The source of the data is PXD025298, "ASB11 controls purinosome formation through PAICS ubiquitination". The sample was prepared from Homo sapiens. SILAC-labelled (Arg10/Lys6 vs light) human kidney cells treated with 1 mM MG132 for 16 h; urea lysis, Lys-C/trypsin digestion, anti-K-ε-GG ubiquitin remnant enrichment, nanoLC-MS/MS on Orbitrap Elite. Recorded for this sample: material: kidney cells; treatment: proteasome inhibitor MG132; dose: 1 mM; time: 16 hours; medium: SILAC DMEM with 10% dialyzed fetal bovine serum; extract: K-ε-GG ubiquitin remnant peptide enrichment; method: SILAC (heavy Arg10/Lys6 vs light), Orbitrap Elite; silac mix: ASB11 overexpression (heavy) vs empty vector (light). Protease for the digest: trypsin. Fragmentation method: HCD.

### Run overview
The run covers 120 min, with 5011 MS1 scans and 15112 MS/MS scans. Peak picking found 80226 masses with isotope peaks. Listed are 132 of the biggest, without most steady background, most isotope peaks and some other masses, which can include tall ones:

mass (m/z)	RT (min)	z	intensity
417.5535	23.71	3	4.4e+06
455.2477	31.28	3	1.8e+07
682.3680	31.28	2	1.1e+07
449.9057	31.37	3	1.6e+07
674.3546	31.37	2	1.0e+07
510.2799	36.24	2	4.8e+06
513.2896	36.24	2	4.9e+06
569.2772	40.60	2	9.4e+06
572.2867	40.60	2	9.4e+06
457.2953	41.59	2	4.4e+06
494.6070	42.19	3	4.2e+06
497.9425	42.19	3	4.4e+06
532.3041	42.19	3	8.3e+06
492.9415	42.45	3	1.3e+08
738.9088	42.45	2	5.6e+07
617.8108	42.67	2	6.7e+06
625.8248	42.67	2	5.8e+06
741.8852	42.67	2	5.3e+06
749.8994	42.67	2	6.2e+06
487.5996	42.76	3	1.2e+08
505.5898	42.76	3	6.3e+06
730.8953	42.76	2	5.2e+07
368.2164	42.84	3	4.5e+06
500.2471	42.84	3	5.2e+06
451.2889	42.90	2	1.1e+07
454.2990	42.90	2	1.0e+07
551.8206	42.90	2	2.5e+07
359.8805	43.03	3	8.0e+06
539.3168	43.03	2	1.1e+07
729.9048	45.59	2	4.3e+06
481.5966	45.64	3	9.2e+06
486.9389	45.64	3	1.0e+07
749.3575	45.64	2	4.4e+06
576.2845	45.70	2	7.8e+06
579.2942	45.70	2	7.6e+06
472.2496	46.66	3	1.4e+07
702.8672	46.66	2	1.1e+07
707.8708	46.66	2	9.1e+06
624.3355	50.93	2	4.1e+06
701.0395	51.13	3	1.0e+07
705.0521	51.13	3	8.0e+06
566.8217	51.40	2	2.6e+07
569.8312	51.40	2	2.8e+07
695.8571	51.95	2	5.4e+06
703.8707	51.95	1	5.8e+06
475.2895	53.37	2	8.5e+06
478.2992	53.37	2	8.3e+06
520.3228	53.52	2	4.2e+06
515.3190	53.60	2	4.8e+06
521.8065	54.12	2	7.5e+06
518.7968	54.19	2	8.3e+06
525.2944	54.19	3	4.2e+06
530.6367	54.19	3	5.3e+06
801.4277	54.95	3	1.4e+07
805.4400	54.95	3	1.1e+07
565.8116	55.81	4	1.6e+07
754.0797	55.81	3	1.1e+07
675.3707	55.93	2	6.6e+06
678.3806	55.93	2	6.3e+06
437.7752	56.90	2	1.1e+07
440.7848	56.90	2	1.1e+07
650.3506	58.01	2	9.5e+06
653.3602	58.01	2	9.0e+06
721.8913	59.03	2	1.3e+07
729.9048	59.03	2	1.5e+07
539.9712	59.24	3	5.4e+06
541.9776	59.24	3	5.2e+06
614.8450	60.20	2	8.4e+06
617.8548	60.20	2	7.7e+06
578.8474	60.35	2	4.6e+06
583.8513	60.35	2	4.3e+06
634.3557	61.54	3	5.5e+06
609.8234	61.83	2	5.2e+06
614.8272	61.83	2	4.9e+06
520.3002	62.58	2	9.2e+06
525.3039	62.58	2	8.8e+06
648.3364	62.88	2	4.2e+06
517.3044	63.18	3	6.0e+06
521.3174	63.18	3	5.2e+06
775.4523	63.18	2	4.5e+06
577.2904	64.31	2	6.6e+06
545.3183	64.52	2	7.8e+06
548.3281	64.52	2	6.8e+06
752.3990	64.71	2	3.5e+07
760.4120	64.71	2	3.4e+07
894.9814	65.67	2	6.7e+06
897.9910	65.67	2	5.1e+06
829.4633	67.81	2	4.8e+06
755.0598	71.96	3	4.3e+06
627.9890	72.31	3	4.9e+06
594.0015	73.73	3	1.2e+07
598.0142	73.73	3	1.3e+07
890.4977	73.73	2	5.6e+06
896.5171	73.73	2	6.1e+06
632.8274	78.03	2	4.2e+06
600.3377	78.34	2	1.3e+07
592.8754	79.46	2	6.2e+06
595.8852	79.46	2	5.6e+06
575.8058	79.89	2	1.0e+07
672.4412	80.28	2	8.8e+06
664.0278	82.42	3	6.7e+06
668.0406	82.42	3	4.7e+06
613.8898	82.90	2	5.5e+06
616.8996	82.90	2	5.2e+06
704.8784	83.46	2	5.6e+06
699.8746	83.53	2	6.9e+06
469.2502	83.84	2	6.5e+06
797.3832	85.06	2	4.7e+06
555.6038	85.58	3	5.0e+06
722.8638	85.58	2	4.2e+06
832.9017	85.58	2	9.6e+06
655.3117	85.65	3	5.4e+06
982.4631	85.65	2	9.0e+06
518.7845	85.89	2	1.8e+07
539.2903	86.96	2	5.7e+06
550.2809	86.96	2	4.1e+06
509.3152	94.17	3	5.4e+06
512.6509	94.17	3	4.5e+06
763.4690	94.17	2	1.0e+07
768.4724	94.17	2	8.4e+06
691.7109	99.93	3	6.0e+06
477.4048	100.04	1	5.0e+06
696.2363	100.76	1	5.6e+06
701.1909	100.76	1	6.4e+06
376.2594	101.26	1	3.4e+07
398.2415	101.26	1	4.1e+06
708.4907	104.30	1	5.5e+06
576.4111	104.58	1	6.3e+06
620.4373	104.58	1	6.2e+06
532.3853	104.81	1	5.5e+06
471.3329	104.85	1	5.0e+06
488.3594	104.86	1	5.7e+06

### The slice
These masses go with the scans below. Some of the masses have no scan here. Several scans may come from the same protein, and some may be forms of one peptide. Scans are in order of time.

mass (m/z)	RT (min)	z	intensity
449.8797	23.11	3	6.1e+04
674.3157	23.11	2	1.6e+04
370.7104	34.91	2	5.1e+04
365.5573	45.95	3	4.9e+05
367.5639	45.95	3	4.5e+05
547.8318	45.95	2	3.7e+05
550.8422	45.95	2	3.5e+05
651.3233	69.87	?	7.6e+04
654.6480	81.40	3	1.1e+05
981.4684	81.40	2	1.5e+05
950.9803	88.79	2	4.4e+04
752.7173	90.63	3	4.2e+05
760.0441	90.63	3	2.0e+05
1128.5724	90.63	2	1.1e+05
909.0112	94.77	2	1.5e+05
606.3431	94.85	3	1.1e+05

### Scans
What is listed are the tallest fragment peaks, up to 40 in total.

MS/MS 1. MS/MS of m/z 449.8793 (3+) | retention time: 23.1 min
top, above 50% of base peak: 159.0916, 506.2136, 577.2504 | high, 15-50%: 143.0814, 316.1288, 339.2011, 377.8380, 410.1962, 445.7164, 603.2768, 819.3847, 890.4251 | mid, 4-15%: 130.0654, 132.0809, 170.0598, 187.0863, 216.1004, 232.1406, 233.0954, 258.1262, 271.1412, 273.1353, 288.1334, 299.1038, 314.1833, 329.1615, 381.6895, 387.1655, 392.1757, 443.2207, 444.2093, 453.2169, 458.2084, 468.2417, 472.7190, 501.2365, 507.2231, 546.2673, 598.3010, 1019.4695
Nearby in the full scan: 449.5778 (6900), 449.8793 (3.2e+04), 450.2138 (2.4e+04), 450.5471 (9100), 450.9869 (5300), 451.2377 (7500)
Matched peaks: 232.1406 = y2 +GR | 392.1757 = y3 +C(cam) | 506.2136 = y5 +GG | 577.2504 = y6 +A | 819.3847 = y7 +K(gg) | 410.1962 = y7²⁺ | 890.4251 = y8 +A | 445.7164 = y8²⁺ | 1019.4695 = y9 +E | 603.2768 = y10²⁺ +W | 143.0814 = b2 +AA | 329.1615 = b3 +W | 458.2084 = b4 +E | 501.2365 = y9-H2O²⁺ | 258.1262 = internal-AW | 288.1334 = internal-WE-CO | 314.1833 = internal-AK(gg) | 316.1288 = internal-WE | 387.1655 = internal-AWE | 443.2207 = internal-EAK(gg) | 159.0916 = immonium W | 507.2231 = y5 iso1
Rank 1: AAWEAK(gg)AGGC(cam)GR
Confidence in the match: secure
Protein: Tubulin epsilon and delta complex protein 1 (TEDC1, Q86SX3)

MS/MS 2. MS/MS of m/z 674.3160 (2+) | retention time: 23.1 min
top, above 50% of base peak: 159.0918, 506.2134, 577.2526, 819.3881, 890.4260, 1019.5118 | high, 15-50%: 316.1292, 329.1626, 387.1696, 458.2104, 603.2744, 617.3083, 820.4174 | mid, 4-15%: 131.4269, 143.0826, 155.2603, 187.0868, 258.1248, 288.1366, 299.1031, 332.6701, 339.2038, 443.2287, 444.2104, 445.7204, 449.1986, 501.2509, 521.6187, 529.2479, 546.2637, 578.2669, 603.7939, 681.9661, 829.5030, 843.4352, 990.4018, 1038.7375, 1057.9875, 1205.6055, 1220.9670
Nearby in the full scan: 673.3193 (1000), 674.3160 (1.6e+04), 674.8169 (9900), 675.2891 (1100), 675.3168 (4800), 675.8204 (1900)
Same neutral mass as scan 1, at another charge and at about the same time. Shared peaks include scan 1's b3, b4, y5, y6, y7, y8, y8²⁺ and y10²⁺.
Matched peaks: 449.1986 = y4 | 506.2134 = y5 +G | 577.2526 = y6 +A | 819.3881 = y7 +K(gg) | 890.4260 = y8 +A | 445.7204 = y8²⁺ | 1019.5118 = y9 +E | 603.2744 = y10²⁺ +W | 143.0826 = b2 +AA | 329.1626 = b3 +W | 458.2104 = b4 +E | 529.2479 = b5 +A | 501.2509 = y9-H2O²⁺ | 578.2669 = b11-H2O²⁺ | 258.1248 = internal-AW | 288.1366 = internal-WE-CO | 316.1292 = internal-WE | 387.1696 = internal-AWE | 443.2287 = internal-EAK(gg) | 159.0918 = immonium W
Rank 1: AAWEAK(gg)AGGC(cam)GR
Confidence in the match: secure
Protein: Tubulin epsilon and delta complex protein 1 (TEDC1, Q86SX3)

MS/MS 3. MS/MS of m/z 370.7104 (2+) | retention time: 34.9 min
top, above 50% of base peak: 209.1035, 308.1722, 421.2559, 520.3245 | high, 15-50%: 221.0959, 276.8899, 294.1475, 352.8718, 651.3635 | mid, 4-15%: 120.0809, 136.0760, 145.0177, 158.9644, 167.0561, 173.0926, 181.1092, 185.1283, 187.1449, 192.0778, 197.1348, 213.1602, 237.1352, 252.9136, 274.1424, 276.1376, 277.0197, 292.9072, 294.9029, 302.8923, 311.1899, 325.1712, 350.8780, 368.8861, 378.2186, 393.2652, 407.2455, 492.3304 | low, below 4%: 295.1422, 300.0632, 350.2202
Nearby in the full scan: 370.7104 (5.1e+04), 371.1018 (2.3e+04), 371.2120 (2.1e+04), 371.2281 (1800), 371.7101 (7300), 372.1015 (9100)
Matched peaks: 221.0959 = y2 +MA | 209.1035 = b2 +AH | 308.1722 = b3 +V | 421.2559 = b4 +I | 520.3245 = b5 +V | 651.3635 = b6 +M | 181.1092 = a2 | 393.2652 = a4 | 492.3304 = a5 | 213.1602 = internal-VI | 237.1352 = internal-HV | 350.2202 = internal-HVI
Rank 1: AHVIVMA
Confidence in the match: secure
Protein: Transitional endoplasmic reticulum ATPase (VCP, P55072)

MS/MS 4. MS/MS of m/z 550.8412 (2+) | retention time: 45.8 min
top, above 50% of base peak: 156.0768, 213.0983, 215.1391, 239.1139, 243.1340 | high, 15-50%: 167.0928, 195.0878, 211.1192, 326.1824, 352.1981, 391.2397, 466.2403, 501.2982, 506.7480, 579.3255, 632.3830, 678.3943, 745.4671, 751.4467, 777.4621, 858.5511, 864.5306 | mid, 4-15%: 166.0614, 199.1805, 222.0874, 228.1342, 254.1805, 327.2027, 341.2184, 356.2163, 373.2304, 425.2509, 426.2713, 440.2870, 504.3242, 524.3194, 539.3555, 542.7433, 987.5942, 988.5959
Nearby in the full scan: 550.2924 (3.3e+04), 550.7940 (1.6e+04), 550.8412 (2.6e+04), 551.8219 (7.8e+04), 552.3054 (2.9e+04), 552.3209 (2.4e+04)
Matched peaks: 254.1805 = y2 +TK(+6) | 391.2397 = y3 +H | 504.3242 = y4 +I | 632.3830 = y5 +Q | 745.4671 = y6 +L | 858.5511 = y7 +I | 987.5942 = y8 +E | 243.1340 = b2 +LE | 356.2163 = b3 +I | 373.2304 = y3-H2O | 215.1391 = a2 | 352.1981 = internal-IHT | 988.5959 = y8 iso1
Rank 1: LEILQIHTK(+6)
Confidence in the match: secure
Protein: Transitional endoplasmic reticulum ATPase (VCP, P55072)

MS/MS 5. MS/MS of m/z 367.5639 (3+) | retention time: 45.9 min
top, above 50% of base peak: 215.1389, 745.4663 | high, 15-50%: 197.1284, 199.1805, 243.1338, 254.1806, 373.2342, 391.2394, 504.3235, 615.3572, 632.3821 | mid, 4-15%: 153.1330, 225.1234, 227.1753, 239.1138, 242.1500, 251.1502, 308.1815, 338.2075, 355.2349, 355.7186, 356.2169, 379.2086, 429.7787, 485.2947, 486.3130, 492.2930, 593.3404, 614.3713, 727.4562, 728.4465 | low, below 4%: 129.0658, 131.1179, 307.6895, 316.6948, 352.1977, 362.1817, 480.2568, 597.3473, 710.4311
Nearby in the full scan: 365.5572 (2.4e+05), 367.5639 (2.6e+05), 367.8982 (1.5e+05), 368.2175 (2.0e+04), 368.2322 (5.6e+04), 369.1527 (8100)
The same neutral mass as scan 4, in a different charge state and at about the same time. The peaks in common include scan 4's b2, b3, y2, y3, y4, y5 and y6.
Matched peaks: 153.1330 = y1 +K(+6) | 254.1806 = y2 +T | 391.2394 = y3 +H | 504.3235 = y4 +I | 632.3821 = y5 +Q | 316.6948 = y5²⁺ | 745.4663 = y6 +L | 373.2342 = y6²⁺ | 429.7787 = y7²⁺ +I | 243.1338 = b2 +LE | 356.2169 = b3 +I | 486.3130 = y4-H2O | 614.3713 = y5-H2O | 615.3572 = y5-NH3 | 307.6895 = y5-H2O²⁺ | 308.1815 = y5-NH3²⁺ | 727.4562 = y6-H2O | 728.4465 = y6-NH3 | 485.2947 = y8-H2O²⁺ | 225.1234 = b2-H2O | 338.2075 = b3-H2O | 215.1389 = a2 | 199.1805 = internal-IL-CO | 227.1753 = internal-IL | 239.1138 = internal-HT | 242.1500 = internal-LQ | 251.1502 = internal-IH | 352.1977 = internal-IHT | 355.2349 = internal-ILQ | 379.2086 = internal-QIH | 480.2568 = internal-QIHT | 492.2930 = internal-LQIH
Rank 1: LEILQIHTK(+6)
Confidence in the match: secure
Protein: Transitional endoplasmic reticulum ATPase (VCP, P55072)

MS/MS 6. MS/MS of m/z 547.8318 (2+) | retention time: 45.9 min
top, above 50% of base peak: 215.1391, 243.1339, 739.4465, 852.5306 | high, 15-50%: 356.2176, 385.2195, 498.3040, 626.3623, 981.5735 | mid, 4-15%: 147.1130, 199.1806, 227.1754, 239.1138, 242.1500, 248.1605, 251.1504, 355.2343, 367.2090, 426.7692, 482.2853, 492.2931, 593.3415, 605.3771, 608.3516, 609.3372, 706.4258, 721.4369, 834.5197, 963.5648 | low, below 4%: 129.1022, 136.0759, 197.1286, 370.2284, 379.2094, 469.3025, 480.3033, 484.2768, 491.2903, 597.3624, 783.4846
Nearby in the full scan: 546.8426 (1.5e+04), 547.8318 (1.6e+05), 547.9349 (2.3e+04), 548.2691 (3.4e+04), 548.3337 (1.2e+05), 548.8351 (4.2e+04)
Against scan 4, this peptide measures about 6.02 Da lighter. Shared peaks include that scan's b2 and b3. Moved by the same mass: that scan's y2 to 248.1605, y3 to 385.2195, y4 to 498.3040, y5 to 626.3623, y6 to 739.4465.
Matched peaks: 147.1130 = y1 +K | 248.1605 = y2 +T | 385.2195 = y3 +H | 498.3040 = y4 +I | 626.3623 = y5 +Q | 739.4465 = y6 +L | 370.2284 = y6²⁺ | 852.5306 = y7 +I | 426.7692 = y7²⁺ | 981.5735 = y8 +E | 491.2903 = y8²⁺ | 243.1339 = b2 +LE | 356.2176 = b3 +I | 469.3025 = b4 +L | 597.3624 = b5 +Q | 129.1022 = y1-H2O | 367.2090 = y3-H2O | 608.3516 = y5-H2O | 609.3372 = y5-NH3 | 721.4369 = y6-H2O | 834.5197 = y7-H2O | 963.5648 = y8-H2O | 482.2853 = y8-H2O²⁺ | 215.1391 = a2 | 199.1806 = internal-IL-CO | 227.1754 = internal-IL | 239.1138 = internal-HT | 242.1500 = internal-LQ | 251.1504 = internal-IH | 355.2343 = internal-ILQ | 379.2094 = internal-QIH | 484.2768 = internal-EILQ | 492.2931 = internal-LQIH
Rank 1: LEILQIHTK
Confidence in the match: secure
Protein: Transitional endoplasmic reticulum ATPase (VCP, P55072)

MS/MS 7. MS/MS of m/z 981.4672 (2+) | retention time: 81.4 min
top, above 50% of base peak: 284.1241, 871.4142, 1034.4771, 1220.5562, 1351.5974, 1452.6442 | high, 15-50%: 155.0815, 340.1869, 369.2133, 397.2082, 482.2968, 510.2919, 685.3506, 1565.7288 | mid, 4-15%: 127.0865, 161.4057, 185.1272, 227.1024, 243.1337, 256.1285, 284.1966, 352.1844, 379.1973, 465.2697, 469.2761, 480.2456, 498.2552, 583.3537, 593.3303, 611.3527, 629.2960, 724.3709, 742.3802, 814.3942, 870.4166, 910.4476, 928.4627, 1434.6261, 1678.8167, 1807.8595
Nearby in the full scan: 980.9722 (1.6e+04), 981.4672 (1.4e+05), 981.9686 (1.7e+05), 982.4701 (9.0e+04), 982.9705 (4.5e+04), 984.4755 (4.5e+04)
Matched peaks: 185.1272 = y1 +R(+10) | 284.1966 = y2 +V | 469.2761 = y4 +AN | 685.3506 = y6 +SE | 814.3942 = y7 +E | 871.4142 = y8 +G | 1220.5562 = y10 +W(ox)F | 1351.5974 = y11 +M | 1452.6442 = y12 +T | 1565.7288 = y13 +L | 1678.8167 = y14 +L | 1807.8595 = y15 +E | 155.0815 = b2 +GP | 284.1241 = b3 +E | 397.2082 = b4 +L | 510.2919 = b5 +L | 742.3802 = b7 +TM | 1434.6261 = y12-H2O | 379.1973 = b4-H2O | 593.3303 = b6-H2O | 724.3709 = b7-H2O | 127.0865 = a2 | 256.1285 = a3 | 369.2133 = a4 | 482.2968 = a5 | 227.1024 = internal-PE | 243.1337 = internal-EL | 340.1869 = internal-PEL
Rank 1: GPELLTMW(ox)FGESEANVR(+10)
Confidence in the match: secure
Protein: Transitional endoplasmic reticulum ATPase (VCP, P55072)

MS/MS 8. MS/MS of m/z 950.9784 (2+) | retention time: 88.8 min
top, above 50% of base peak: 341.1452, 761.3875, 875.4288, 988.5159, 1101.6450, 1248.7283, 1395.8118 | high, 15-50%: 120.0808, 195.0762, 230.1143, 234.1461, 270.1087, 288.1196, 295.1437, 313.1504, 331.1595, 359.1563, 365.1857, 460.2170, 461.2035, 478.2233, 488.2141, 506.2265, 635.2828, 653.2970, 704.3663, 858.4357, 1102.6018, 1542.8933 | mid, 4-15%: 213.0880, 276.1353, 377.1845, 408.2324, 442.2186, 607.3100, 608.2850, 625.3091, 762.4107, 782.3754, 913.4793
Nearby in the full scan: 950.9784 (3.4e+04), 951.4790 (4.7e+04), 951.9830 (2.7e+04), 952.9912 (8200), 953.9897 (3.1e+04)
Matched peaks: 234.1461 = y2 +SK | 365.1857 = y3 +M | 607.3100 = y5 +EI | 704.3663 = y6 +P | 761.3875 = y7 +G | 875.4288 = y8 +N | 988.5159 = y9 +I | 288.1196 = b3 +ETG | 359.1563 = b4 +A | 506.2265 = b5 +F | 653.2970 = b6 +F | 213.0880 = b2-H2O | 270.1087 = b3-H2O | 341.1452 = b4-H2O | 488.2141 = b5-H2O | 635.2828 = b6-H2O | 331.1595 = a4 | 478.2233 = a5 | 230.1143 = internal-TGA | 276.1353 = internal-GAF | 295.1437 = internal-FF | 377.1845 = internal-TGAF | 408.2324 = internal-FFL | 442.2186 = internal-FFF | 461.2035 = internal-EIMS | 120.0808 = immonium F
Rank 1: ETGAFFFLINGPEIMSK
Confidence in the match: secure
Protein: Transitional endoplasmic reticulum ATPase (VCP, P55072)

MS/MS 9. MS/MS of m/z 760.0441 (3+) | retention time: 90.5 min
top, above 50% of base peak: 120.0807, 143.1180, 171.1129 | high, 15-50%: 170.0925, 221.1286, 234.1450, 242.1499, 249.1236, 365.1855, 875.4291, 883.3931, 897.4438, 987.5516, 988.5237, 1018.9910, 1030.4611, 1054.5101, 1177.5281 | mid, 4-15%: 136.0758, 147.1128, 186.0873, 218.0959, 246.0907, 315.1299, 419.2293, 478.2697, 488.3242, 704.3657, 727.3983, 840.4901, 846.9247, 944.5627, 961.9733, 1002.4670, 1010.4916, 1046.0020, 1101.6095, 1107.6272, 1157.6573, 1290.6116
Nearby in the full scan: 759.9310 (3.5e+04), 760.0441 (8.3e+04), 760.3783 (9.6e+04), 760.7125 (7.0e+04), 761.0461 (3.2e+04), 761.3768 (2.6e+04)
Matched peaks: -
Rank 1: unidentified

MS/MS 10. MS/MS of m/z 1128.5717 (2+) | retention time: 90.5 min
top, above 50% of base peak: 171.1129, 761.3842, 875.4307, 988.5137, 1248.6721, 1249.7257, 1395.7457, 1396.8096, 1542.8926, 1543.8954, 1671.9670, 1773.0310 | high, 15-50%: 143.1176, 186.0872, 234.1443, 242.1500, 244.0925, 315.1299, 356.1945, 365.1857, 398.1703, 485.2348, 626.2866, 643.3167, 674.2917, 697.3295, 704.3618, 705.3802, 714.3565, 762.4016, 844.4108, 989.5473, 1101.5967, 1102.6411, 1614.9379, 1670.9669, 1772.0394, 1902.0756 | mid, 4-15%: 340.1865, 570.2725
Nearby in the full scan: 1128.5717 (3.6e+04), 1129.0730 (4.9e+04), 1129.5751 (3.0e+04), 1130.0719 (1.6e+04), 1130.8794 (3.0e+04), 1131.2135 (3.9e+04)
Against scan 8, this peptide measures about 355.19 Da heavier. The peaks in common include that scan's y2, y3, y6, y7, y8 and y9. Shifted by that mass: scan 8's b3 to 643.3167 (b7 here).
Matched peaks: 234.1443 = y2 +SK | 365.1857 = y3 +M | 704.3618 = y6 +PEI | 761.3842 = y7 +G | 875.4307 = y8 +N | 988.5137 = y9 +I | 1101.5967 = y10 +L | 1248.6721 = y11 +F | 1395.7457 = y12 +F | 171.1129 = b2 +AV | 242.1500 = b3 +A | 356.1945 = b4 +N | 485.2348 = b5 +E | 643.3167 = b7 +TG | 626.2866 = b7-NH3 | 143.1176 = a2 | 186.0872 = internal-AN | 244.0925 = internal-NE | 315.1299 = internal-ANE | 340.1865 = internal-PEI | 398.1703 = internal-NGPE
Rank 1: AVANETGAFFFLINGPEIMSK
Confidence in the match: secure
Protein: Transitional endoplasmic reticulum ATPase (VCP, P55072)

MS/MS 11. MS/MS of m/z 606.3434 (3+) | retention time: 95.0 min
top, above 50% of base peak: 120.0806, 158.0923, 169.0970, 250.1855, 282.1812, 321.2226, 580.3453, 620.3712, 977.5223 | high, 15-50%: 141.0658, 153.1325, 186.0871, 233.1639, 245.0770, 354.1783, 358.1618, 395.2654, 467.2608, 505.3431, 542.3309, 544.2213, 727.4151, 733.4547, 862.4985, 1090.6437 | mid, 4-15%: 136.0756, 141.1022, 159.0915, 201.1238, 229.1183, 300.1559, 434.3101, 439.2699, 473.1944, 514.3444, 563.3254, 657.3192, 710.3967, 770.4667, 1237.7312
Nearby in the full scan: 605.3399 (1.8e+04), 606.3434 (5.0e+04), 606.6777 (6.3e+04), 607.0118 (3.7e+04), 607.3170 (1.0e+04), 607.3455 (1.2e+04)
Matched peaks: 153.1325 = y1 +K(+6) | 250.1855 = y2 +P | 321.2226 = y3 +A | 434.3101 = y4 +I | 505.3431 = y5 +A | 620.3712 = y6 +D | 733.4547 = y7 +L | 862.4985 = y8 +E | 977.5223 = y9 +D | 186.0871 = b2 +NA | 354.1783 = b4 +PA | 467.2608 = b5 +I | 580.3453 = b6 +I | 727.4151 = b7 +F | 158.0923 = a2 | 439.2699 = a5 | 141.1022 = internal-AP-CO | 169.0970 = internal-AP | 201.1238 = internal-ID-CO | 229.1183 = internal-ID | 245.0770 = internal-DE | 282.1812 = internal-PAI | 300.1559 = internal-LDA | 358.1618 = internal-IDE | 395.2654 = internal-PAII | 473.1944 = internal-DELD | 542.3309 = internal-PAIIF | 120.0806 = immonium F
Rank 1: NAPAIIFIDELDAIAPK(+6)
Confidence in the match: secure
Protein: Transitional endoplasmic reticulum ATPase (VCP, P55072)

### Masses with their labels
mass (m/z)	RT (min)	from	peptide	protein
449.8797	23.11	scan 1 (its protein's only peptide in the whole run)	AAWEAK(gg)AGGC(cam)GR	TEDC1 (rests on one peptide)
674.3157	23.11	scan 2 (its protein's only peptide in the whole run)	AAWEAK(gg)AGGC(cam)GR	TEDC1 (rests on one peptide)
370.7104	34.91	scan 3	AHVIVMA	VCP
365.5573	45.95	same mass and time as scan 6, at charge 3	LEILQIHTK	VCP
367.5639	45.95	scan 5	LEILQIHTK(+6)	VCP
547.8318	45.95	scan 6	LEILQIHTK	VCP
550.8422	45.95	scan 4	LEILQIHTK(+6)	VCP
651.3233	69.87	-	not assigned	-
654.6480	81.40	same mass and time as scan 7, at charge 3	GPELLTMW(ox)FGESEANVR(+10)	VCP
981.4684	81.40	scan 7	GPELLTMW(ox)FGESEANVR(+10)	VCP
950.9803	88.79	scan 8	ETGAFFFLINGPEIMSK	VCP
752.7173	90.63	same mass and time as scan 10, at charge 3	AVANETGAFFFLINGPEIMSK	VCP
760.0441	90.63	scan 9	not assigned	-
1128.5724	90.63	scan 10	AVANETGAFFFLINGPEIMSK	VCP
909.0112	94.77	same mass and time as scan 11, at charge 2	NAPAIIFIDELDAIAPK(+6)	VCP
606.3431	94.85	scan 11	NAPAIIFIDELDAIAPK(+6)	VCP

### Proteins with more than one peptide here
- Scans 3, 4, 5, 6, 7, 8, 10 and 11: 6 peptides of Transitional endoplasmic reticulum ATPase (VCP, P55072). These scans cover residues 257-277, 296-312, 339-345, 378-386 and 544-560 of its 806 residues.